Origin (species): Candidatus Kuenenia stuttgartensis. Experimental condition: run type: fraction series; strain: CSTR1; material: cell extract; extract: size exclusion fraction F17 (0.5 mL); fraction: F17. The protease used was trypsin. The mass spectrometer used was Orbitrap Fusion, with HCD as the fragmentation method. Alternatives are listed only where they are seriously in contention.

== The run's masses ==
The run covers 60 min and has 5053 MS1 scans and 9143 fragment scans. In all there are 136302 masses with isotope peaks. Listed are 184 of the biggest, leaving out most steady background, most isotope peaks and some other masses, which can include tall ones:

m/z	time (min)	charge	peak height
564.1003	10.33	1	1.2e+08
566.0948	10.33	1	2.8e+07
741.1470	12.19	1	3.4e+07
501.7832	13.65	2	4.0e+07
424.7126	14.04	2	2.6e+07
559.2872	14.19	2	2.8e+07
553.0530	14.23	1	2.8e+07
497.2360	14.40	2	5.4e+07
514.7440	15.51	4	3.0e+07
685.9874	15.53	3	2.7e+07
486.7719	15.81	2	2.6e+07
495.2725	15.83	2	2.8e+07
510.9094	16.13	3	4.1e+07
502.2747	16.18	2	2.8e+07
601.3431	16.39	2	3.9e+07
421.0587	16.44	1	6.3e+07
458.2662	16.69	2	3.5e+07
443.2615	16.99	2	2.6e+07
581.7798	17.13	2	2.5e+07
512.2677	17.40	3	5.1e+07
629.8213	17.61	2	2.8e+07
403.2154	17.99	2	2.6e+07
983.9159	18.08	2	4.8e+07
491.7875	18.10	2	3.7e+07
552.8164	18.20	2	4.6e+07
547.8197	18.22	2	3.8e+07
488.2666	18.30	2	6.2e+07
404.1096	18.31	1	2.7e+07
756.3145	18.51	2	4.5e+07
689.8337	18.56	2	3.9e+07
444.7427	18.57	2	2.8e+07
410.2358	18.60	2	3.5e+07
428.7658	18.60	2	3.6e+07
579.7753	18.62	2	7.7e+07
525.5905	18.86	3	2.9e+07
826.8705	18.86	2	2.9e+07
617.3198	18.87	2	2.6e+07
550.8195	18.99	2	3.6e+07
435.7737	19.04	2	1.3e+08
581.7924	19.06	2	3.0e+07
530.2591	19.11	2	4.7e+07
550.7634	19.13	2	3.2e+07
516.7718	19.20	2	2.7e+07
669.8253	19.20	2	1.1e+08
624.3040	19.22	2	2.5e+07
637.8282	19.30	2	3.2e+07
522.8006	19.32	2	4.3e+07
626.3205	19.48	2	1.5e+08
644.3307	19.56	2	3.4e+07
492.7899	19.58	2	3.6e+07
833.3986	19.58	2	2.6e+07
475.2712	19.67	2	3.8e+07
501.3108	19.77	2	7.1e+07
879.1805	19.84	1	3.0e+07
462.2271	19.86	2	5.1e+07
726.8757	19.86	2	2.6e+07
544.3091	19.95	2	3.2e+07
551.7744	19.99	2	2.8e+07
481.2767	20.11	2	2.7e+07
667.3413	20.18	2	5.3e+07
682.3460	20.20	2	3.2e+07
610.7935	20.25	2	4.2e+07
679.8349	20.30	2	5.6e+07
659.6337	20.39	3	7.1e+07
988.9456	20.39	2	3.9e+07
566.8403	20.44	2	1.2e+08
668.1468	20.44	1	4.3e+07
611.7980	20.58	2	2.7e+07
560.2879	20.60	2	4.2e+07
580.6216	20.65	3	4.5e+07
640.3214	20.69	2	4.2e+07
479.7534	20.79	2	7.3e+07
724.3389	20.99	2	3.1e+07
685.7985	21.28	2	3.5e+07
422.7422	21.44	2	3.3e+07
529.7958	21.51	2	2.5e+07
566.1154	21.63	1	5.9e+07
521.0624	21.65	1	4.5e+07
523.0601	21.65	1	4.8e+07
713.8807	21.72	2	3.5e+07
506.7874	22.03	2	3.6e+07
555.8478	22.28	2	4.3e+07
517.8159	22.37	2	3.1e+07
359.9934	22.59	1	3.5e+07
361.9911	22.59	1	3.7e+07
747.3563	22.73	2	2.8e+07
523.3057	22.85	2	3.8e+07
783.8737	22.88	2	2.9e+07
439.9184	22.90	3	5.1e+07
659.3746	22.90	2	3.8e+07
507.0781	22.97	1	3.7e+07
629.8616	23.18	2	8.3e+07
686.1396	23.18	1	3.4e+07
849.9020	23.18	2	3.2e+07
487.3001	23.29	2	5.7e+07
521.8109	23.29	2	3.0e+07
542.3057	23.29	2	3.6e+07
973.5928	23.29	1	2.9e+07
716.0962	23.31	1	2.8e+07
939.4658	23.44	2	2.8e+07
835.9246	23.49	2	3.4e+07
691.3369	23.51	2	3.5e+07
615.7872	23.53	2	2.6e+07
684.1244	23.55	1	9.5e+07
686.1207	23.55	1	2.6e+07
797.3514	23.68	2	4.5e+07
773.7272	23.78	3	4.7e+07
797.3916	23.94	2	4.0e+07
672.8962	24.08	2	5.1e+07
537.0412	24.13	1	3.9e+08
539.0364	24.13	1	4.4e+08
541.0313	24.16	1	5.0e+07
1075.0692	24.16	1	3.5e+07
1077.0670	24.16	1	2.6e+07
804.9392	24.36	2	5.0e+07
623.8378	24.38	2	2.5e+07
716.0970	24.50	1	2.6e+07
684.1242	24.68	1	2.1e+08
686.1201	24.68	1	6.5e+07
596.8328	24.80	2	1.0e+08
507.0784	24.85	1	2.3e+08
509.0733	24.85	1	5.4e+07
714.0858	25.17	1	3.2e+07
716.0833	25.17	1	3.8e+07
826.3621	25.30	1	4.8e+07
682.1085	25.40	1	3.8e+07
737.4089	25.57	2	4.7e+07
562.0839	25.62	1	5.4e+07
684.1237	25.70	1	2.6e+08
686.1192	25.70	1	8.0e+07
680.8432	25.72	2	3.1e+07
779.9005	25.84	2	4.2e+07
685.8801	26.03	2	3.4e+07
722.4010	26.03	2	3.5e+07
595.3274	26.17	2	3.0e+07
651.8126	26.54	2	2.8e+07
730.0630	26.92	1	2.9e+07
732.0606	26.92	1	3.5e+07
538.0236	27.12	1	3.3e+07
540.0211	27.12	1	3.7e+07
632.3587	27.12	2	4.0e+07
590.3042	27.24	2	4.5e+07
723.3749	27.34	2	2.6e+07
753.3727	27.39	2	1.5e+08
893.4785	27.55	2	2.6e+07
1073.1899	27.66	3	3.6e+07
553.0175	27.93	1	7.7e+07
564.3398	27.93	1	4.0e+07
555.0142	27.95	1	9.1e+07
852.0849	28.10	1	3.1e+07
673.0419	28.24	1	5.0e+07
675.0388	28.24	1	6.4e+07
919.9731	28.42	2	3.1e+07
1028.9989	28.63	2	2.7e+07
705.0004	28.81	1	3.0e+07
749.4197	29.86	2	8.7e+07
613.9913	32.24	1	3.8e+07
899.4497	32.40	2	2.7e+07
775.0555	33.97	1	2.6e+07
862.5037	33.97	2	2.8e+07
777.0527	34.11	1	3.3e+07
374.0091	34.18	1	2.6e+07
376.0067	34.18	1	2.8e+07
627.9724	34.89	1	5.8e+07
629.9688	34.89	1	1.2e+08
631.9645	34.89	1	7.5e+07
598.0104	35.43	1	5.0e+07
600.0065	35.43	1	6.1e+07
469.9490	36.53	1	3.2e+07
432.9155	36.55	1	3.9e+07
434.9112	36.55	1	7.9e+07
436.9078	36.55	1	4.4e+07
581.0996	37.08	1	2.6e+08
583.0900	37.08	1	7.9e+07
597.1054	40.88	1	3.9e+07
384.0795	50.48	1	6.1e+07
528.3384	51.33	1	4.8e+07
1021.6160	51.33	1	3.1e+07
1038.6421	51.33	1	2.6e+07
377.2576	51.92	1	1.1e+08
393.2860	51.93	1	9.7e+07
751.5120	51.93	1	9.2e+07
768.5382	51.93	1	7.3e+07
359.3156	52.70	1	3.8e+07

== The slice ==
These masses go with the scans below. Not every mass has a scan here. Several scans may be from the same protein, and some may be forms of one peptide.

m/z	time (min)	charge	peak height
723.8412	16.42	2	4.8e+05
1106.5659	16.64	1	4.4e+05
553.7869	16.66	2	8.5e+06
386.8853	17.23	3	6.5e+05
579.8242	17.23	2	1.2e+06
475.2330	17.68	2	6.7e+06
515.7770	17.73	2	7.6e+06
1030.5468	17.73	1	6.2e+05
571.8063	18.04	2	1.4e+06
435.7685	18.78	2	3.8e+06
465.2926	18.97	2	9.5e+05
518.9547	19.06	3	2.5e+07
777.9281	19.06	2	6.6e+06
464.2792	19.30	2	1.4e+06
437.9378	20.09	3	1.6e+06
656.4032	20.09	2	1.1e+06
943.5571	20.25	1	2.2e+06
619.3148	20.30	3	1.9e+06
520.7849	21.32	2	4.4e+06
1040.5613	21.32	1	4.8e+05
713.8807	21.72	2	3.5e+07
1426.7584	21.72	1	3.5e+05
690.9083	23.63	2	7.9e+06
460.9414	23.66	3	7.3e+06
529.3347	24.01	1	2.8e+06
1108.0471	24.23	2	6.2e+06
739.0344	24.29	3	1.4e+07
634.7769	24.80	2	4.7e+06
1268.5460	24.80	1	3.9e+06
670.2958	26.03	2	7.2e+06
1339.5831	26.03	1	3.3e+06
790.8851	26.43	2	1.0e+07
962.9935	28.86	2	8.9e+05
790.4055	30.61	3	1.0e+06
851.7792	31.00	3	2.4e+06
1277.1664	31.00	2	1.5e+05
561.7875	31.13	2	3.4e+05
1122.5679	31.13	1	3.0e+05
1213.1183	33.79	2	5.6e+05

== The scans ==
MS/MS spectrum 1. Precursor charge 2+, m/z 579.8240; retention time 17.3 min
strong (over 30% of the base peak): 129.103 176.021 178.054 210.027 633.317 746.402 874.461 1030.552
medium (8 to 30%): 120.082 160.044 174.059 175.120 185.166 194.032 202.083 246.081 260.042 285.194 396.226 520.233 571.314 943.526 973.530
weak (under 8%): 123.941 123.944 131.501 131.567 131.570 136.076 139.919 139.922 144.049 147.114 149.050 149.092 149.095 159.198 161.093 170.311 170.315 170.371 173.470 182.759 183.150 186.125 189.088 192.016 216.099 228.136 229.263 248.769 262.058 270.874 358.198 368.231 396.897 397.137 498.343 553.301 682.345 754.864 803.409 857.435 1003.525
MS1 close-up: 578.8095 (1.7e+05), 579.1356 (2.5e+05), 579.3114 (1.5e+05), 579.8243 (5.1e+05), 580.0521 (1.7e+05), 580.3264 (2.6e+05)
Interpretation: KGVQIINC(+57.02)AR
ID confidence: 0.99
Ions assigned: 175.120 (y1+); 520.233 (y4+); 633.317 (y5+); 746.402 (y6+); 874.461 (y7+); 973.530 (y8+); 1030.552 (y9+); 186.125 (b2+); 285.194 (b3+); 857.435 (y7-NH3+); 396.226 (b4-NH3+); 368.231 (b7-H2O++); 571.314 (precursor-NH3++)

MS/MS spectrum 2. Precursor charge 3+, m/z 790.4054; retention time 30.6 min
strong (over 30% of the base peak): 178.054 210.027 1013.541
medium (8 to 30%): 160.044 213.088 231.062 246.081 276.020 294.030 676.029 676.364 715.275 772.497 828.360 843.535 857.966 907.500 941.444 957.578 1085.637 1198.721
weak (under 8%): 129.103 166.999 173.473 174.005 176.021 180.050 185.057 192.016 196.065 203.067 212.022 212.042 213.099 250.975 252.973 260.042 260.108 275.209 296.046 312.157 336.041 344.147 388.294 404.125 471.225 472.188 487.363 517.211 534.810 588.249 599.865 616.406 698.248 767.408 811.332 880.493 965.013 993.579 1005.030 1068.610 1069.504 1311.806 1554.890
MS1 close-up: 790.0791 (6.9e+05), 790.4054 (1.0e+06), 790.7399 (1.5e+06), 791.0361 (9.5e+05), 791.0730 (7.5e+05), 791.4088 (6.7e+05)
Interpretation: DDLPDVC(+57.02)NEILQNAGVEVLKK
ID confidence: 0.99
Ions assigned: 275.209 (y2+); 388.294 (y3+); 487.363 (y4+); 616.406 (y5+); 772.497 (y7+); 843.535 (y8+); 957.578 (y9+); 1085.637 (y10+); 1198.721 (y11+); 599.865 (y11++); 1311.806 (y12+); 1554.890 (y14+); 857.966 (y15++); 907.500 (y16++); 965.013 (y17++); 1013.541 (y18++); 676.029 (y18+++); 231.062 (b2+); 344.147 (b3+); 129.103 (y1-H2O+); 1068.610 (y10-NH3+); 534.810 (y10-NH3++); 1005.030 (y18-NH3++); 203.067 (a2+); 312.157 (int. PDV); 404.125 (int. C(+57.02)NE); 472.188 (int. PDVC(+57.02)); 517.211 (int. C(+57.02)NEI); 715.275 (int. PDVC(+57.02)NE); 676.364 (y18+++ M+1)

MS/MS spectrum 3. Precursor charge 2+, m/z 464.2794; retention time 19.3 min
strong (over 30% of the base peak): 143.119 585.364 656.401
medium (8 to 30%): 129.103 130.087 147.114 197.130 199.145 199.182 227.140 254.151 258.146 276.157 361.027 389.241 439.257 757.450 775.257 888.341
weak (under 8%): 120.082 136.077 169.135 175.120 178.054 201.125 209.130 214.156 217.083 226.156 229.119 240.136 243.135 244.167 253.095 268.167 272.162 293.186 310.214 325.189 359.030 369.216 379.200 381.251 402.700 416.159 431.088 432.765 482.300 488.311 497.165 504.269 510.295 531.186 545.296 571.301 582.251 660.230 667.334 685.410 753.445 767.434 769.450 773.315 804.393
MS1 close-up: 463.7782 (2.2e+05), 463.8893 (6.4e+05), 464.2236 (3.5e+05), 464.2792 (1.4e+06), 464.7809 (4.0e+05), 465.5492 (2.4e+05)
Interpretation: (+57.02)-LTAPVLEK
ID confidence: 0.85
Other candidates: another sequence or form (0.15)
Ions assigned: 147.114 (y1+); 276.157 (y2+); 389.241 (y3+); 488.311 (y4+); 585.364 (y5+); 293.186 (y5++); 656.401 (y6+); 757.450 (y7+); 272.162 (b2+); 129.103 (y1-H2O+); 130.087 (y1-NH3+); 258.146 (y2-H2O+); 254.151 (b2-H2O+); 325.189 (b3-H2O+); 143.119 (a1+); 244.167 (a2+); 169.135 (int. PV-CO); 197.130 (int. PV); 243.135 (int. LE); 268.167 (int. APV); 310.214 (int. PVL); 369.216 (int. TAPV); 381.251 (int. APVL); 439.257 (int. PVLE)

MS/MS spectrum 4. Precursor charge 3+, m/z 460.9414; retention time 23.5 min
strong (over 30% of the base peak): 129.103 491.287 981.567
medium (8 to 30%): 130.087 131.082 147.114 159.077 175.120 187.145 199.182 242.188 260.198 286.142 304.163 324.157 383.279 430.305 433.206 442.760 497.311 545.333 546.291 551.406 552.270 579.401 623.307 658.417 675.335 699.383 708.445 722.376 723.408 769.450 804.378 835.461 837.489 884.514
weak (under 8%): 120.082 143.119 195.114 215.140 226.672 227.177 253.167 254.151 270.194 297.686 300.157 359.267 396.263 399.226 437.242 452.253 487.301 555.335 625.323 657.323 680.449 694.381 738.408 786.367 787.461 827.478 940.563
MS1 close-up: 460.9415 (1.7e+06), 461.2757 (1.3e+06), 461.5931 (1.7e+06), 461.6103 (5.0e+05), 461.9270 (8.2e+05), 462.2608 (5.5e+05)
Interpretation: TGLKPPELDAVIK
ID confidence: 0.99
Ions assigned: 147.114 (y1+); 260.198 (y2+); 359.267 (y3+); 430.305 (y4+); 545.333 (y5+); 658.417 (y6+); 787.461 (y7+); 884.514 (y8+); 442.760 (y8++); 981.567 (y9+); 491.287 (y9++); 555.335 (y10++); 159.077 (b2+); 497.311 (b5+); 297.686 (b6++); 723.408 (b7+); 129.103 (y1-H2O+); 130.087 (y1-NH3+); 242.188 (y2-H2O+); 769.450 (y7-H2O+); 254.151 (b3-H2O+); 131.082 (a2+); 286.142 (int. DAV); 300.157 (int. LDA); 324.157 (int. PPE); 396.263 (int. GLKP); 399.226 (int. LDAV); 437.242 (int. PPEL); 452.253 (int. KPPE); 552.270 (int. PPELD); 623.307 (int. PPELDA); 625.323 (int. PELDAV)

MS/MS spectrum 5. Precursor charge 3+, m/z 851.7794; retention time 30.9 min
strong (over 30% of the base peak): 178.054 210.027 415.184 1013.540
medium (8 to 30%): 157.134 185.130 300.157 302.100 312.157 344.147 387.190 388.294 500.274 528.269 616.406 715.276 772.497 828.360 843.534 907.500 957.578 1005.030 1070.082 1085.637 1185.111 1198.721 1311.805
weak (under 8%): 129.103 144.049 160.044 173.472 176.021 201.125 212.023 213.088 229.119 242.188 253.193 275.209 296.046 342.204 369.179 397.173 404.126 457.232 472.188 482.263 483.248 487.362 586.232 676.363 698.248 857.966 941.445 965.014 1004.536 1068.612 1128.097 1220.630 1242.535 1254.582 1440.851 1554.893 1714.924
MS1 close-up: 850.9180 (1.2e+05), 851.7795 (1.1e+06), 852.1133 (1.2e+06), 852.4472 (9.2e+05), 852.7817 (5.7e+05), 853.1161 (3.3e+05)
Relative to scan 2, the neutral mass is about 184.12 Da heavier. Shared peaks include that scan's y10+, y11+, y12+, y14+, y15++, y16++, y17++ and y18++. Moved by the same mass: that scan's b2+ to 415.184 (b4+ here), b3+ to 528.269 (b5+ here).
Interpretation: IADDLPDVC(+57.02)NEILQNAGVEVLKK
ID confidence: 0.99
Ions assigned: 275.209 (y2+); 388.294 (y3+); 487.362 (y4+); 616.406 (y5+); 772.497 (y7+); 843.534 (y8+); 957.578 (y9+); 1085.637 (y10+); 1198.721 (y11+); 1311.805 (y12+); 1440.851 (y13+); 1554.893 (y14+); 1714.924 (y15+); 857.966 (y15++); 907.500 (y16++); 965.014 (y17++); 1013.540 (y18++); 1070.082 (y19++); 1185.111 (y21++); 1220.630 (y22++); 185.130 (b2+); 300.157 (b3+); 415.184 (b4+); 528.269 (b5+); 1242.535 (b11+); 129.103 (y1-H2O+); 1068.612 (y10-NH3+); 1004.536 (y18-H2O++); 1005.030 (y18-NH3++); 397.173 (b4-H2O+); 157.134 (a2+); 387.190 (a4+); 500.274 (a5+); 201.125 (int. DL-CO); 213.088 (int. PD); 229.119 (int. DL); 242.188 (int. LK); 302.100 (int. ADD); 312.157 (int. PDV); 342.204 (int. EVL); 344.147 (int. DDL); 404.126 (int. C(+57.02)NE); 472.188 (int. PDVC(+57.02)); 586.232 (int. PDVC(+57.02)N); 715.276 (int. PDVC(+57.02)NE)

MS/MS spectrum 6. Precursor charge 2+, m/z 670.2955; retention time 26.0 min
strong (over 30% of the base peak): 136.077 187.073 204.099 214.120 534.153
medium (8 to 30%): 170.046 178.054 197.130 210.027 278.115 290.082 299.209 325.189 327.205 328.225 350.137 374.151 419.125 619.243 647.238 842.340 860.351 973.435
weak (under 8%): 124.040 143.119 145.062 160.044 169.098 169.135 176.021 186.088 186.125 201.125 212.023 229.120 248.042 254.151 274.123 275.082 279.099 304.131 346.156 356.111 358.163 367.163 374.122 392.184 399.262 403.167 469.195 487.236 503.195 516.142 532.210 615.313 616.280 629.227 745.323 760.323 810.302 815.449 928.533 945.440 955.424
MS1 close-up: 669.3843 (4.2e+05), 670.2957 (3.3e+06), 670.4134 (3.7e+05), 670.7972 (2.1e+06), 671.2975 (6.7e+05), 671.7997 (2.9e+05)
Interpretation: GGVIC(+57.02)EEDLYNA
ID confidence: 0.99
Ions assigned: 204.099 (y2+); 367.163 (y3+); 214.120 (b3+); 327.205 (b4+); 487.236 (b5+); 616.280 (b6+); 745.323 (b7+); 860.351 (b8+); 973.435 (b9+); 186.088 (y2-H2O+); 187.073 (y2-NH3+); 350.137 (y3-NH3+); 842.340 (b8-H2O+); 955.424 (b9-H2O+); 186.125 (a3+); 299.209 (a4+); 945.440 (a9+); 201.125 (int. DL-CO); 229.120 (int. DL); 274.123 (int. IC(+57.02)); 278.115 (int. YN); 290.082 (int. C(+57.02)E); 356.111 (int. EED-H2O); 358.163 (int. EDL); 374.122 (int. EED); 392.184 (int. DLY); 403.167 (int. IC(+57.02)E); 419.125 (int. C(+57.02)EE); 532.210 (int. IC(+57.02)EE); 534.153 (int. C(+57.02)EED); 136.077 (imm Y)

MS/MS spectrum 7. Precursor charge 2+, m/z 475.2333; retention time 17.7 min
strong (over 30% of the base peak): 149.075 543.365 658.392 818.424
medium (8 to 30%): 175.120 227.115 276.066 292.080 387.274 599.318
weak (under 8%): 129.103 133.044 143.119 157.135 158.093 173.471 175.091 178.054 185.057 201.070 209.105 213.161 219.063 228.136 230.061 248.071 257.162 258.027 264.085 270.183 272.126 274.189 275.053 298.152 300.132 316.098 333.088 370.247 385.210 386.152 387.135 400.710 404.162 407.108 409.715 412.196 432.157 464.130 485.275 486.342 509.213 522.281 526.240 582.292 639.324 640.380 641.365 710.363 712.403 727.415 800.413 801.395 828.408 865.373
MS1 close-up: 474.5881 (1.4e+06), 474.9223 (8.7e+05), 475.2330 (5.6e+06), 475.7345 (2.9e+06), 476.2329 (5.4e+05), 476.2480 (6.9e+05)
Interpretation: MC(+57.02)DGVIVR
ID confidence: 0.99
Ions assigned: 175.120 (y1+); 274.189 (y2+); 387.274 (y3+); 486.342 (y4+); 543.365 (y5+); 658.392 (y6+); 818.424 (y7+); 409.715 (y7++); 292.080 (b2+); 407.108 (b3+); 464.130 (b4+); 158.093 (y1-NH3+); 257.162 (y2-NH3+); 370.247 (y3-NH3+); 640.380 (y6-H2O+); 641.365 (y6-NH3+); 800.413 (y7-H2O+); 801.395 (y7-NH3+); 400.710 (y7-H2O++); 264.085 (a2+); 213.161 (int. VI); 248.071 (int. C(+57.02)D-CO); 270.183 (int. GVI); 272.126 (int. DGV); 276.066 (int. C(+57.02)D); 333.088 (int. C(+57.02)DG); 385.210 (int. DGVI); 432.157 (int. C(+57.02)DGV); 133.044 (imm C(cam))

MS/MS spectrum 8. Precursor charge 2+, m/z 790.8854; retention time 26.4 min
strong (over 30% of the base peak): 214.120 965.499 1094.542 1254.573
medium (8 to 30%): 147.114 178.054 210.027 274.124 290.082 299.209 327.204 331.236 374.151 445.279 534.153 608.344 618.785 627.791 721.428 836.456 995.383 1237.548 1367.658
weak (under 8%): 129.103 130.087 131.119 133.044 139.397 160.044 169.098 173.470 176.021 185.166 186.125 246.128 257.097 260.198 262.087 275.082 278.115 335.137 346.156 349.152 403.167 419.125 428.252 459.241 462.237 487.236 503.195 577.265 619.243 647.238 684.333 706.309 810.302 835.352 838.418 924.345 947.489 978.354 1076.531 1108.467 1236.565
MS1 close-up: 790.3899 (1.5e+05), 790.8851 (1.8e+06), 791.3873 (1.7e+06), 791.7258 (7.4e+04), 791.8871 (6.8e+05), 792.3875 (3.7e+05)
Relative to scan 6, this peptide measures about 241.18 Da heavier. The peaks in common include that scan's b3+, b4+ and b5+. Moved by the same mass: that scan's y2+ to 445.279 (y4+ here), y3+ to 608.344 (y5+ here).
Interpretation: GGVIC(+57.02)EEDLYNAIK
ID confidence: 0.99
Ions assigned: 147.114 (y1+); 260.198 (y2+); 331.236 (y3+); 445.279 (y4+); 608.344 (y5+); 721.428 (y6+); 836.456 (y7+); 965.499 (y8+); 1094.542 (y9+); 1254.573 (y10+); 627.791 (y10++); 1367.658 (y11+); 684.333 (y11++); 214.120 (b3+); 327.204 (b4+); 487.236 (b5+); 129.103 (y1-H2O+); 130.087 (y1-NH3+); 428.252 (y4-NH3+); 947.489 (y8-H2O+); 1076.531 (y9-H2O+); 1236.565 (y10-H2O+); 1237.548 (y10-NH3+); 618.785 (y10-H2O++); 186.125 (a3+); 299.209 (a4+); 459.241 (a5+); 246.128 (int. IC(+57.02)-CO); 262.087 (int. C(+57.02)E-CO); 274.124 (int. IC(+57.02)); 278.115 (int. YN); 290.082 (int. C(+57.02)E); 349.152 (int. YNA); 403.167 (int. IC(+57.02)E); 419.125 (int. C(+57.02)EE); 462.237 (int. LYNA); 534.153 (int. C(+57.02)EED); 133.044 (imm C(cam))

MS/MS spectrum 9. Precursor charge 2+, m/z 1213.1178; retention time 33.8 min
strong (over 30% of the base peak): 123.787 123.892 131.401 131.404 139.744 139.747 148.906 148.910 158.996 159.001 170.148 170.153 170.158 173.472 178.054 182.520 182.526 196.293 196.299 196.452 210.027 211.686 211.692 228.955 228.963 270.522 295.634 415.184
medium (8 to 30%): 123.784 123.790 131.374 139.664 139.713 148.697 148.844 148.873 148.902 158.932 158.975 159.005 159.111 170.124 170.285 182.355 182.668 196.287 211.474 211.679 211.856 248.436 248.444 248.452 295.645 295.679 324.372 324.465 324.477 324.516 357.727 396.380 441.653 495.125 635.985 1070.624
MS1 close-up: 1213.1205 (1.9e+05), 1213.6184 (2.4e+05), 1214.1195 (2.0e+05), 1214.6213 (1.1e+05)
Interpretation: IADDLPDVC(+57.02)NEILQNAGVEVLK
ID confidence: 0.60
Other candidates: another sequence or form (0.40)
Ions assigned: 1070.624 (y10+); 415.184 (b4+)

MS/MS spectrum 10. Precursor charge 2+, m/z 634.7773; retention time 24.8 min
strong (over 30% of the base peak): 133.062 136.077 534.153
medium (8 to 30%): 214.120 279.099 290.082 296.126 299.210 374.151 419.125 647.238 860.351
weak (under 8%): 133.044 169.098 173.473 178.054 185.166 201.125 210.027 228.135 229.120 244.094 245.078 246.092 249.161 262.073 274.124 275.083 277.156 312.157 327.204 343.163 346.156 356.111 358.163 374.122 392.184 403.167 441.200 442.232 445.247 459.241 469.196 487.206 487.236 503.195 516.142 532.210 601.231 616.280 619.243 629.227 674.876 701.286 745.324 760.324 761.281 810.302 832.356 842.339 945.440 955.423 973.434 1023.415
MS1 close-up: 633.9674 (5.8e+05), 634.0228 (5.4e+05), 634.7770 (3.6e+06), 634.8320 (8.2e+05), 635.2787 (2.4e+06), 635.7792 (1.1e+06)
Compared with scan 6, this peptide measures about 71.04 Da lighter. The peaks in common include scan 6's b3+, b4+, b5+, b6+, b7+, b8+ and b9+. Shifted by that mass: scan 6's y2+ to 133.062 (y1+ here), y3+ to 296.126 (y2+ here).
Interpretation: GGVIC(+57.02)EEDLYN
ID confidence: 0.99
Ions assigned: 133.062 (y1+); 296.126 (y2+); 214.120 (b3+); 327.204 (b4+); 487.236 (b5+); 616.280 (b6+); 745.324 (b7+); 860.351 (b8+); 973.434 (b9+); 279.099 (y2-NH3+); 392.184 (y3-NH3+); 842.339 (b8-H2O+); 955.423 (b9-H2O+); 299.210 (a4+); 459.241 (a5+); 832.356 (a8+); 945.440 (a9+); 201.125 (int. DL-CO); 229.120 (int. DL); 245.078 (int. ED); 249.161 (int. LY-CO); 274.124 (int. IC(+57.02)); 277.156 (int. LY); 290.082 (int. C(+57.02)E); 356.111 (int. EED-H2O); 358.163 (int. EDL); 374.122 (int. EED); 403.167 (int. IC(+57.02)E); 419.125 (int. C(+57.02)EE); 487.206 (int. EEDL); 532.210 (int. IC(+57.02)EE); 534.153 (int. C(+57.02)EED); 133.044 (imm C(cam)); 136.077 (imm Y)

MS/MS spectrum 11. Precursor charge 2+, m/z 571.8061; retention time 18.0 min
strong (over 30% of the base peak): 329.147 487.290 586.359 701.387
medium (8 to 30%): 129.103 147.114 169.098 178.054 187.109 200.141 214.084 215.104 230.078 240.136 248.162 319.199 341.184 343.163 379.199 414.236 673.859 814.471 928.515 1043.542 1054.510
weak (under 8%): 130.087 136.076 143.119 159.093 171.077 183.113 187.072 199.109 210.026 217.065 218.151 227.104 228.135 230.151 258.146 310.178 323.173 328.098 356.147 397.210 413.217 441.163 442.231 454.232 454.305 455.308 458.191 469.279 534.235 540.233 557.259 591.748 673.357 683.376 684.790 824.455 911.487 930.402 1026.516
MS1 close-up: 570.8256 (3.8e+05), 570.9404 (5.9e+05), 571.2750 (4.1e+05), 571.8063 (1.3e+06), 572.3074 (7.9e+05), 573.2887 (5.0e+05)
Interpretation: VDNIDVPAATK
ID confidence: 0.99
Ions assigned: 147.114 (y1+); 248.162 (y2+); 319.199 (y3+); 487.290 (y5+); 586.359 (y6+); 701.387 (y7+); 814.471 (y8+); 928.515 (y9+); 1043.542 (y10+); 215.104 (b2+); 329.147 (b3+); 442.231 (b4+); 557.259 (b5+); 129.103 (y1-H2O+); 130.087 (y1-NH3+); 230.151 (y2-H2O+); 469.279 (y5-H2O+); 683.376 (y7-H2O+); 911.487 (y9-NH3+); 1026.516 (y10-NH3+); 540.233 (b5-NH3+); 187.109 (a2+); 414.236 (a4+); 169.098 (int. PA); 200.141 (int. NI-CO); 228.135 (int. NI); 230.078 (int. DN); 240.136 (int. PAA); 341.184 (int. PAAT); 343.163 (int. DNI); 458.191 (int. DNID)

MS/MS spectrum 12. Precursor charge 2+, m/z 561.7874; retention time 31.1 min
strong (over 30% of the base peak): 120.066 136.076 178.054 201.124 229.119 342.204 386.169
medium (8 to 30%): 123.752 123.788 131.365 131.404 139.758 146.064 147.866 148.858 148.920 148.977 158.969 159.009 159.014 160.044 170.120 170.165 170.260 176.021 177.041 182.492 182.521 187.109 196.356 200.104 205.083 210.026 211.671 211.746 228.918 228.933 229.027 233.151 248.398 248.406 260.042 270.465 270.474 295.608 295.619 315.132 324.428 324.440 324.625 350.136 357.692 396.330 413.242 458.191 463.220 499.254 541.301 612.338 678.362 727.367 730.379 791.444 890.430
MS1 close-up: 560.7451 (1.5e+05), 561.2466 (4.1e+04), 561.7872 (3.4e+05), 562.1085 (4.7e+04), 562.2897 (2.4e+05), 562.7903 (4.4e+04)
Interpretation: DLLAQADYIT
ID confidence: 0.99
Ions assigned: 120.066 (y1+); 233.151 (y2+); 229.119 (b2+); 342.204 (b3+); 413.242 (b4+); 541.301 (b5+); 612.338 (b6+); 727.367 (b7+); 890.430 (b8+); 201.124 (a2+); 315.132 (int. QAD); 350.136 (int. ADY); 386.169 (int. AQAD); 463.220 (int. ADYI); 136.076 (imm Y)

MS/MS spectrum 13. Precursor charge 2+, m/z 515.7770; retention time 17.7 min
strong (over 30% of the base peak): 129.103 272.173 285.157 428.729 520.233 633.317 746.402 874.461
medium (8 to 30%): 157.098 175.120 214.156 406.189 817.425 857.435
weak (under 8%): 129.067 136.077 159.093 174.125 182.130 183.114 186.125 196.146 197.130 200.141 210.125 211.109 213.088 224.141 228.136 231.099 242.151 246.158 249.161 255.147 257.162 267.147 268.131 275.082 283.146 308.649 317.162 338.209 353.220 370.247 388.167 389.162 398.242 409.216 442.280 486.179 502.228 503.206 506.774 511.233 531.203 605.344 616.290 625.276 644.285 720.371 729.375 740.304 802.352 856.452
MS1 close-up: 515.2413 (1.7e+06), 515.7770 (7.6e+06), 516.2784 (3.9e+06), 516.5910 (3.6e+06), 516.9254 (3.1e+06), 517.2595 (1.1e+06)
Against scan 1, the neutral mass is about 128.09 Da lighter. Shared peaks include that scan's y1+, y4+, y5+, y6+ and y7+. Moved by the same mass: that scan's b3+ to 157.098 (b2+ here).
Interpretation: GVQIINC(+57.02)AR
ID confidence: 0.99
Ions assigned: 175.120 (y1+); 246.158 (y2+); 406.189 (y3+); 520.233 (y4+); 633.317 (y5+); 317.162 (y5++); 746.402 (y6+); 874.461 (y7+); 157.098 (b2+); 285.157 (b3+); 398.242 (b4+); 389.162 (y3-NH3+); 503.206 (y4-NH3+); 616.290 (y5-NH3+); 308.649 (y5-NH3++); 729.375 (y6-NH3+); 857.435 (y7-NH3+); 267.147 (b3-H2O+); 268.131 (b3-NH3+); 129.103 (a2+); 257.162 (a3+); 370.247 (a4+); 506.774 (precursor-H2O++); 200.141 (int. VQ-CO); 214.156 (int. QI-CO); 228.136 (int. VQ); 242.151 (int. QI); 275.082 (int. NC(+57.02)); 388.167 (int. INC(+57.02))

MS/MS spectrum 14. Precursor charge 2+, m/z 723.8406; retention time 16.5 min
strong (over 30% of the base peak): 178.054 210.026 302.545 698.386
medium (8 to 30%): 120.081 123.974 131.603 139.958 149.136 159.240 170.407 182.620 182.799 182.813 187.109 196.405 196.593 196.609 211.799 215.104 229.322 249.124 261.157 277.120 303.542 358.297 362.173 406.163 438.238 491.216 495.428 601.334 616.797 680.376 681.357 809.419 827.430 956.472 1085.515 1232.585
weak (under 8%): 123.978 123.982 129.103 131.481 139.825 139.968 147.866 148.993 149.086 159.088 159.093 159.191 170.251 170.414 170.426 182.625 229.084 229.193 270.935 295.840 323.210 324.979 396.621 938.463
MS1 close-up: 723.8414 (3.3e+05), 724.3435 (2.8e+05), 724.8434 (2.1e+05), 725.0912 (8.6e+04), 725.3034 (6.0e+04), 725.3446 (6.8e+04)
Interpretation: DVFEEEPPKDNK
ID confidence: 0.99
Ions assigned: 261.157 (y2+); 601.334 (y5+); 698.386 (y6+); 827.430 (y7+); 956.472 (y8+); 1085.515 (y9+); 1232.585 (y10+); 616.797 (y10++); 215.104 (b2+); 362.173 (b3+); 491.216 (b4+); 129.103 (y1-H2O+); 680.376 (y6-H2O+); 681.357 (y6-NH3+); 809.419 (y7-H2O+); 938.463 (y8-H2O+); 187.109 (a2+); 323.210 (int. PPK); 406.163 (int. FEE); 438.238 (int. PPKD); 120.081 (imm F)

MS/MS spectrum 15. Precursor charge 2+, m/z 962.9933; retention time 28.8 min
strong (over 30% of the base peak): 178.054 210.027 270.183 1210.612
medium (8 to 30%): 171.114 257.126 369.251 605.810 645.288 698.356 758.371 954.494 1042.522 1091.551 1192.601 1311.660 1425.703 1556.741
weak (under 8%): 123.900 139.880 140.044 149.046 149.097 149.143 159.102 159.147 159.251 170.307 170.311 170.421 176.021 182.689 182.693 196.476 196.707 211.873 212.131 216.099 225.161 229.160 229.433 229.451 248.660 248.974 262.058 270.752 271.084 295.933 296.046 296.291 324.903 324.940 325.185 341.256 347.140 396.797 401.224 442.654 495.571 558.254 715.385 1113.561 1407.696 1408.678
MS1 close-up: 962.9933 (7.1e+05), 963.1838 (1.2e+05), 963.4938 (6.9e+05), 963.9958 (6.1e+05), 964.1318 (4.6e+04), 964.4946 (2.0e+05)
Interpretation: GIVVMNTPAGNIISTAEHT
ID confidence: 0.99
Ions assigned: 257.126 (y2+); 558.254 (y5+); 645.288 (y6+); 758.371 (y7+); 1042.522 (y10+); 1113.561 (y11+); 1210.612 (y12+); 605.810 (y12++); 1311.660 (y13+); 1425.703 (y14+); 1556.741 (y15+); 171.114 (b2+); 270.183 (b3+); 369.251 (b4+); 715.385 (b7+); 1192.601 (y12-H2O+); 1407.696 (y14-H2O+); 1408.678 (y14-NH3+); 698.356 (b7-NH3+); 341.256 (a4+); 954.494 (precursor-NH3++); 216.099 (int. NT); 347.140 (int. MNT)

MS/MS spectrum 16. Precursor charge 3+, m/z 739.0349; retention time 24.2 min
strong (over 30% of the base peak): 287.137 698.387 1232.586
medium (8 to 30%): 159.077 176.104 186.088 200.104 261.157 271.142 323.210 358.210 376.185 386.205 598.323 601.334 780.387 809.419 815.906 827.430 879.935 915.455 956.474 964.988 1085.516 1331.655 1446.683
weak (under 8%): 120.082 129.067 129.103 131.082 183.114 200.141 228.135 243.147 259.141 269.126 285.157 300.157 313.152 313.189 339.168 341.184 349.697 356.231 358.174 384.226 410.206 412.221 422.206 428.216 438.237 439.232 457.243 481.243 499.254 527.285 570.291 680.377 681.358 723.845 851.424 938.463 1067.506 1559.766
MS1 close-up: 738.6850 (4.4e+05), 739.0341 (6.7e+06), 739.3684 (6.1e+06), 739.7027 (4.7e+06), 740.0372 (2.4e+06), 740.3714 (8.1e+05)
Relative to scan 14, the neutral mass is about 768.42 Da heavier. Shared peaks include that scan's y2+, y5+, y6+, y7+, y8+, y9+ and y10+.
Interpretation: TGQVAGAALDVFEEEPPKDNK
ID confidence: 0.99
Ions assigned: 261.157 (y2+); 131.082 (y2++); 376.185 (y3+); 601.334 (y5+); 698.387 (y6+); 349.697 (y6++); 827.430 (y7+); 956.474 (y8+); 1085.516 (y9+); 1232.586 (y10+); 1331.655 (y11+); 1446.683 (y12+); 723.845 (y12++); 1559.766 (y13+); 780.387 (y13++); 815.906 (y14++); 851.424 (y15++); 879.935 (y16++); 915.455 (y17++); 964.988 (y18++); 159.077 (b2+); 287.137 (b3+); 386.205 (b4+); 457.243 (b5+); 129.103 (y1-H2O+); 243.147 (y2-H2O+); 358.174 (y3-H2O+); 680.377 (y6-H2O+); 681.358 (y6-NH3+); 341.184 (y6-NH3++); 809.419 (y7-H2O+); 938.463 (y8-H2O+); 1067.506 (y9-H2O+); 269.126 (b3-H2O+); 439.232 (b5-H2O+); 259.141 (a3+); 358.210 (a4+); 129.067 (int. AG); 186.088 (int. GQ); 200.104 (int. AGA); 200.141 (int. QV-CO); 228.135 (int. QV); 271.142 (int. AGAA); 285.157 (int. GQV); 300.157 (int. ALD); 313.189 (int. GAAL); 323.210 (int. PPK); 438.237 (int. PPKD); 120.082 (imm F)

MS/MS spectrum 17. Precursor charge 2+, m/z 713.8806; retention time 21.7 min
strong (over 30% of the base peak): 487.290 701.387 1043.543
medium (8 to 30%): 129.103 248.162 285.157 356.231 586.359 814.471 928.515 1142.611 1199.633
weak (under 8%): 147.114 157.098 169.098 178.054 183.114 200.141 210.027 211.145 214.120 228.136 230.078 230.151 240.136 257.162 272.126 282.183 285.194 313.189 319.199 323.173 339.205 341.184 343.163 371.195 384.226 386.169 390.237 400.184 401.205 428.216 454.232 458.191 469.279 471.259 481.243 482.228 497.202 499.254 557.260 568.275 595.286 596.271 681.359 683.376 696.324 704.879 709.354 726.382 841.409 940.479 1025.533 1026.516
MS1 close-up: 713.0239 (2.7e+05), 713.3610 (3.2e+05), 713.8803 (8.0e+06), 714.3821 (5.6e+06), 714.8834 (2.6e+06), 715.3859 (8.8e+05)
Relative to scan 11, the neutral mass is about 284.15 Da heavier. Recurring here: that scan's y2+, y3+, y5+, y6+, y7+, y8+, y9+ and y10+. Shifted by that mass: that scan's b2+ to 499.254 (b6+ here), b4+ to 726.382 (b8+ here), b5+ to 841.409 (b9+ here).
Interpretation: AGVGVDNIDVPAATK
ID confidence: 0.99
Ions assigned: 147.114 (y1+); 248.162 (y2+); 319.199 (y3+); 390.237 (y4+); 487.290 (y5+); 586.359 (y6+); 701.387 (y7+); 814.471 (y8+); 928.515 (y9+); 1043.543 (y10+); 1142.611 (y11+); 1199.633 (y12+); 228.136 (b3+); 285.157 (b4+); 384.226 (b5+); 499.254 (b6+); 726.382 (b8+); 841.409 (b9+); 940.479 (b10+); 129.103 (y1-H2O+); 230.151 (y2-H2O+); 469.279 (y5-H2O+); 683.376 (y7-H2O+); 1025.533 (y10-H2O+); 1026.516 (y10-NH3+); 481.243 (b6-H2O+); 595.286 (b7-H2O+); 596.271 (b7-NH3+); 709.354 (b8-NH3+); 200.141 (a3+); 257.162 (a4+); 356.231 (a5+); 471.259 (a6+); 704.879 (precursor-H2O++); 157.098 (int. GV); 169.098 (int. PA); 214.120 (int. GVG); 230.078 (int. DN); 240.136 (int. PAA); 272.126 (int. GVD); 313.189 (int. GVGV); 339.205 (int. VPAA); 341.184 (int. PAAT); 343.163 (int. DNI); 371.195 (int. VGVD); 386.169 (int. GVDN); 458.191 (int. DNID)

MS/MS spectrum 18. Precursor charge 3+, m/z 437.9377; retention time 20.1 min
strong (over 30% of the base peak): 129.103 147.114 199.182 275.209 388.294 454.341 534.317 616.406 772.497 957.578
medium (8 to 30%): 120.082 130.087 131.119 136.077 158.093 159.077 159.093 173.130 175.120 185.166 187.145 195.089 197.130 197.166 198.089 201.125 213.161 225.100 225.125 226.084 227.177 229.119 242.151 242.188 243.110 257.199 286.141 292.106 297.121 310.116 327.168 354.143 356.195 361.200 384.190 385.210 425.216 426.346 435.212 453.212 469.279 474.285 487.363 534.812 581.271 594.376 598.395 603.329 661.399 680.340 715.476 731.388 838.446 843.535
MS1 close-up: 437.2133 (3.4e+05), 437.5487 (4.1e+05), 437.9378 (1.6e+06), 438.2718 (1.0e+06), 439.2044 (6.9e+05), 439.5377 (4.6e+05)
Relative to scan 2, this peptide measures about 1057.40 Da lighter. Recurring here: that scan's y2+, y3+, y4+, y5+, y7+, y8+ and y9+.
Interpretation: ILQNAGVEVLKK
ID confidence: 0.99
Ions assigned: 147.114 (y1+); 275.209 (y2+); 388.294 (y3+); 487.363 (y4+); 616.406 (y5+); 715.476 (y6+); 772.497 (y7+); 843.535 (y8+); 957.578 (y9+); 227.177 (b2+); 469.279 (b4+); 129.103 (y1-H2O+); 130.087 (y1-NH3+); 257.199 (y2-H2O+); 598.395 (y5-H2O+); 534.317 (y10-H2O++); 534.812 (y10-NH3++); 199.182 (a2+); 243.110 (int. NAG); 286.141 (int. GVE); 356.195 (int. LQN); 385.210 (int. GVEV)

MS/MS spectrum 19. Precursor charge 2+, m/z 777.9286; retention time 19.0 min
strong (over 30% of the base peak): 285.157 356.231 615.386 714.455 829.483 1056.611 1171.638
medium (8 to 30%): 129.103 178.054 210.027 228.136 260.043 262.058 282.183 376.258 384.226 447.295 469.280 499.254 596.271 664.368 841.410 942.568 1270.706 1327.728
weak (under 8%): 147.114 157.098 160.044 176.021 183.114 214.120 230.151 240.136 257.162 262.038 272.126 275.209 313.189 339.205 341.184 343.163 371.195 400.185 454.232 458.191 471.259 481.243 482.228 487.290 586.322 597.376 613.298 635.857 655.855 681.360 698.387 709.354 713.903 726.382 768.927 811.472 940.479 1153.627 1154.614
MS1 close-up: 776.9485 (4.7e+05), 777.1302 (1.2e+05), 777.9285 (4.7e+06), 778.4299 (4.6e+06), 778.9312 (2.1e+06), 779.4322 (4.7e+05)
Against scan 17, the neutral mass is about 128.10 Da heavier. Recurring here: that scan's b3+, b4+, b5+, b6+, b8+, b9+, b10+ and y1+. Moved by the same mass: that scan's y2+ to 376.258 (y3+ here), y3+ to 447.295 (y4+ here), y5+ to 615.386 (y6+ here), y6+ to 714.455 (y7+ here), y7+ to 829.483 (y8+ here).
Interpretation: AGVGVDNIDVPAATKK
ID confidence: 0.99
Ions assigned: 147.114 (y1+); 275.209 (y2+); 376.258 (y3+); 447.295 (y4+); 615.386 (y6+); 714.455 (y7+); 829.483 (y8+); 942.568 (y9+); 1056.611 (y10+); 1171.638 (y11+); 586.322 (y11++); 1270.706 (y12+); 635.857 (y12++); 1327.728 (y13+); 664.368 (y13++); 713.903 (y14++); 228.136 (b3+); 285.157 (b4+); 384.226 (b5+); 499.254 (b6+); 613.298 (b7+); 726.382 (b8+); 841.410 (b9+); 940.479 (b10+); 129.103 (y1-H2O+); 597.376 (y6-H2O+); 811.472 (y8-H2O+); 1153.627 (y11-H2O+); 1154.614 (y11-NH3+); 655.855 (y13-NH3++); 481.243 (b6-H2O+); 596.271 (b7-NH3+); 709.354 (b8-NH3+); 257.162 (a4+); 356.231 (a5+); 471.259 (a6+); 698.387 (a8+); 768.927 (precursor-H2O++); 157.098 (int. GV); 214.120 (int. GVG); 230.151 (int. TK); 240.136 (int. PAA); 272.126 (int. GVD); 313.189 (int. GVGV); 339.205 (int. VPAA); 341.184 (int. PAAT); 343.163 (int. DNI); 371.195 (int. VGVD); 458.191 (int. DNID); 469.280 (int. PAATK)

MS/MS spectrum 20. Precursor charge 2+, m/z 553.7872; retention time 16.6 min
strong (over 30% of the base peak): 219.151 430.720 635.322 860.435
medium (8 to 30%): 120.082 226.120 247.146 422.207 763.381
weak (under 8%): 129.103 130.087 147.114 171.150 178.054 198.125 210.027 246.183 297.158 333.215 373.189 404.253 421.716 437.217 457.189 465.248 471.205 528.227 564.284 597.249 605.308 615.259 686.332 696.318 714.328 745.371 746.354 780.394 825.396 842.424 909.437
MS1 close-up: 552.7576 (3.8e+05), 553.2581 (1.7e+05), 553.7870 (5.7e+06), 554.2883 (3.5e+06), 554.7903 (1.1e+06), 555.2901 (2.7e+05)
Interpretation: FVPQAC(+57.02)ASVK
ID confidence: 0.99
Ions assigned: 147.114 (y1+); 246.183 (y2+); 333.215 (y3+); 404.253 (y4+); 564.284 (y5+); 635.322 (y6+); 763.381 (y7+); 860.435 (y8+); 430.720 (y8++); 247.146 (b2+); 129.103 (y1-H2O+); 130.087 (y1-NH3+); 745.371 (y7-H2O+); 746.354 (y7-NH3+); 373.189 (y7-H2O++); 842.424 (y8-H2O+); 421.716 (y8-H2O++); 422.207 (y8-NH3++); 219.151 (a2+); 198.125 (int. PQ-CO); 226.120 (int. PQ); 297.158 (int. PQA); 457.189 (int. PQAC(+57.02)); 528.227 (int. PQAC(+57.02)A); 615.259 (int. PQAC(+57.02)AS); 120.082 (imm F)

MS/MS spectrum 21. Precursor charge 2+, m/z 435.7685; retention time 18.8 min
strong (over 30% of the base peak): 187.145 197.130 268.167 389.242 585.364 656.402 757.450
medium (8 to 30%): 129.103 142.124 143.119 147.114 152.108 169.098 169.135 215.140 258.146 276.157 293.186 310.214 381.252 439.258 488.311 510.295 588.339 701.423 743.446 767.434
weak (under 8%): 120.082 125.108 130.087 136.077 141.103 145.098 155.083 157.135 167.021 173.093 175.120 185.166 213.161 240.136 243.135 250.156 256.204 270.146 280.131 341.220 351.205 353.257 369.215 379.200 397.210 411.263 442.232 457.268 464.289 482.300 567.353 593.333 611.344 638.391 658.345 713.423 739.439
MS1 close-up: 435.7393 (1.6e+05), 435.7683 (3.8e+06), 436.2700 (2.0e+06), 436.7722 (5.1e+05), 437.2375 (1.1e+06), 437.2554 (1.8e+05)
Relative to scan 3, this peptide measures about 57.02 Da lighter. Recurring here: that scan's y1+, y2+, y3+, y4+, y5+, y5++, y6+ and y7+. Moved by the same mass: that scan's b2+ to 215.140.
Interpretation: LTAPVLEK
ID confidence: 0.99
Ions assigned: 147.114 (y1+); 276.157 (y2+); 389.242 (y3+); 488.311 (y4+); 585.364 (y5+); 293.186 (y5++); 656.402 (y6+); 757.450 (y7+); 215.140 (b2+); 482.300 (b5+); 129.103 (y1-H2O+); 130.087 (y1-NH3+); 258.146 (y2-H2O+); 567.353 (y5-H2O+); 638.391 (y6-H2O+); 739.439 (y7-H2O+); 197.130 (b2-H2O+); 268.167 (b3-H2O+); 464.289 (b5-H2O+); 187.145 (a2+); 141.103 (int. AP-CO); 145.098 (int. TA-CO); 155.083 (int. TA-H2O); 169.098 (int. AP); 173.093 (int. TA); 185.166 (int. VL-CO); 213.161 (int. VL); 243.135 (int. LE); 270.146 (int. TAP); 310.214 (int. PVL); 369.215 (int. TAPV); 381.252 (int. APVL); 439.258 (int. PVLE)

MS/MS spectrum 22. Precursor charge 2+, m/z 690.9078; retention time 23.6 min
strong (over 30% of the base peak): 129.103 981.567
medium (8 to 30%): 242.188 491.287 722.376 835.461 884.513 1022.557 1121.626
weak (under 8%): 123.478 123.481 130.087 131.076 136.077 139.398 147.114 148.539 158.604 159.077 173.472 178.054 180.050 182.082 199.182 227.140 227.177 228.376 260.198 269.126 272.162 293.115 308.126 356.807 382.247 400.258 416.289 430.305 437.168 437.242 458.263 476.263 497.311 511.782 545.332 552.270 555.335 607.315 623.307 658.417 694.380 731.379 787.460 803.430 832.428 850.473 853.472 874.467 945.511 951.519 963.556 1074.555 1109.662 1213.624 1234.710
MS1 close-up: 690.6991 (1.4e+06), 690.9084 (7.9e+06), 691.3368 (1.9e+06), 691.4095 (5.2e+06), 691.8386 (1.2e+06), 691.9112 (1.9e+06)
The same neutral mass as scan 4, in a different charge state and at about the same time. Shared peaks include scan 4's y4+, y5+, y6+, y7+, y8+, y9+, y9++ and y10++.
Interpretation: TGLKPPELDAVIK
ID confidence: 0.99
Ions assigned: 147.114 (y1+); 260.198 (y2+); 430.305 (y4+); 545.332 (y5+); 658.417 (y6+); 787.460 (y7+); 884.513 (y8+); 981.567 (y9+); 491.287 (y9++); 1109.662 (y10+); 555.335 (y10++); 159.077 (b2+); 272.162 (b3+); 400.258 (b4+); 497.311 (b5+); 951.519 (b9+); 476.263 (b9++); 1022.557 (b10+); 511.782 (b10++); 1121.626 (b11+); 1234.710 (b12+); 129.103 (y1-H2O+); 130.087 (y1-NH3+); 242.188 (y2-H2O+); 963.556 (y9-H2O+); 382.247 (b4-H2O+); 437.242 (int. PPEL); 552.270 (int. PPELD); 623.307 (int. PPELDA)
Another precursor seems to contribute: SGYEITC(+57.02)LPVDK [z=2] - 308.126 (b3+); 437.168 (b4+); 458.263 (y4+); 731.379 (y6+); 832.428 (y7+); 945.511 (y8+); 1074.555 (y9+)

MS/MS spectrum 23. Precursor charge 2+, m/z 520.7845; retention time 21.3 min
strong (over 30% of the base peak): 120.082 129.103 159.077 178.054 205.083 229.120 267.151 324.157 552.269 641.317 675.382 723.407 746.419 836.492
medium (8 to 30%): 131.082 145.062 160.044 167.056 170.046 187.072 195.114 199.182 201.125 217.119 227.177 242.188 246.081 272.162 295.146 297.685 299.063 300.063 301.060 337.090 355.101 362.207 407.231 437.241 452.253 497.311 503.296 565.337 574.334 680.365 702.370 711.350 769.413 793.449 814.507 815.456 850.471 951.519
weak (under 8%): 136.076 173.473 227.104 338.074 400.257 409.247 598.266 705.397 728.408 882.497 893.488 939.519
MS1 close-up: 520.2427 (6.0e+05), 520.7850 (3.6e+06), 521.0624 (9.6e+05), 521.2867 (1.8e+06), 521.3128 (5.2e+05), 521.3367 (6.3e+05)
Against scan 22, the neutral mass is about 340.25 Da lighter. The peaks in common include that scan's b2+, b3+, b4+, b5+ and b9+. Shifted by that mass: that scan's y5+ to 205.083 (y2+ here), y9+ to 641.317 (y6+ here), y10+ to 769.413 (y7+ here).
Interpretation: TGLKPPELDA
ID confidence: 0.99
Ions assigned: 205.083 (y2+); 641.317 (y6+); 769.413 (y7+); 882.497 (y8+); 939.519 (y9+); 159.077 (b2+); 272.162 (b3+); 400.257 (b4+); 497.311 (b5+); 297.685 (b6++); 723.407 (b7+); 362.207 (b7++); 836.492 (b8+); 951.519 (b9+); 187.072 (y2-H2O+); 705.397 (b7-H2O+); 131.082 (a2+); 324.157 (int. PPE); 437.241 (int. PPEL); 452.253 (int. KPPE); 552.269 (int. PPELD)

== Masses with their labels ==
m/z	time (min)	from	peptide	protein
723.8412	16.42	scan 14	DVFEEEPPKDNK	serA
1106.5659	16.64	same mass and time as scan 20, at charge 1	FVPQAC(+57.02)ASVK	serA
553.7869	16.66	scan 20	FVPQAC(+57.02)ASVK	serA
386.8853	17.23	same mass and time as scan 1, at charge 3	KGVQIINC(+57.02)AR	serA
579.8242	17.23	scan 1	KGVQIINC(+57.02)AR	serA
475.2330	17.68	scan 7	MC(+57.02)DGVIVR	serA
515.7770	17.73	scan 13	GVQIINC(+57.02)AR	serA
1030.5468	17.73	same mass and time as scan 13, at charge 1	GVQIINC(+57.02)AR	serA
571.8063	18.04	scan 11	VDNIDVPAATK	serA
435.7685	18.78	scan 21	LTAPVLEK	serA
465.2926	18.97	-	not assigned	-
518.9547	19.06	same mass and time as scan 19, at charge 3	AGVGVDNIDVPAATKK	serA
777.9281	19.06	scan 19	AGVGVDNIDVPAATKK	serA
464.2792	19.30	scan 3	(+57.02)-LTAPVLEK	serA
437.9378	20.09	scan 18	ILQNAGVEVLKK	serA
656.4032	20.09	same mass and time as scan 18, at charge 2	ILQNAGVEVLKK	serA
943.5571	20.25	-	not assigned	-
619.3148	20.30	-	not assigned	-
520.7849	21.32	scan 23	TGLKPPELDA	serA
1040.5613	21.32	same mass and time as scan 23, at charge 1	TGLKPPELDA	serA
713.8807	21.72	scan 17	AGVGVDNIDVPAATK	serA
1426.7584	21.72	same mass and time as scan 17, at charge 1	AGVGVDNIDVPAATK	serA
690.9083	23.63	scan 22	TGLKPPELDAVIK	serA
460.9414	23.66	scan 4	TGLKPPELDAVIK	serA
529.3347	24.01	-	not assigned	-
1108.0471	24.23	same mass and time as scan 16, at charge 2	TGQVAGAALDVFEEEPPKDNK	serA
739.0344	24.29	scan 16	TGQVAGAALDVFEEEPPKDNK	serA
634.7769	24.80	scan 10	GGVIC(+57.02)EEDLYN	serA
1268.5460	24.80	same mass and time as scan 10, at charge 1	GGVIC(+57.02)EEDLYN	serA
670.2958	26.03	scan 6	GGVIC(+57.02)EEDLYNA	serA
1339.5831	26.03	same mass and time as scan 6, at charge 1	GGVIC(+57.02)EEDLYNA	serA
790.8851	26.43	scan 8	GGVIC(+57.02)EEDLYNAIK	serA
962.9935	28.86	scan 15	GIVVMNTPAGNIISTAEHT	serA
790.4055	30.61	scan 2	DDLPDVC(+57.02)NEILQNAGVEVLKK	serA
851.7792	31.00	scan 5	IADDLPDVC(+57.02)NEILQNAGVEVLKK	serA
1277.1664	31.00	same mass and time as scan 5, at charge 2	IADDLPDVC(+57.02)NEILQNAGVEVLKK	serA
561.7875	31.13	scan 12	DLLAQADYIT	serA
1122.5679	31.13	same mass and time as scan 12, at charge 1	DLLAQADYIT	serA
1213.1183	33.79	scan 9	IADDLPDVC(+57.02)NEILQNAGVEVLK (uncertain)	serA, if the peptide is right

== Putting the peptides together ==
- Scans 1, 2, 3, 4, 5, 6, 7, 8, 10, 11, 12, 13, 14, 15, 16, 17, 18, 19, 20, 21, 22 and 23: 20 peptides of D-3-phosphoglycerate dehydrogenase (serA, Q1PZY1, Kuenenia stuttgartiensis). These scans cover residues 14-57, 62-69, 79-113, 123-132, 199-208 and 231-275 of its 535 residues. Scan 9 may belong here too.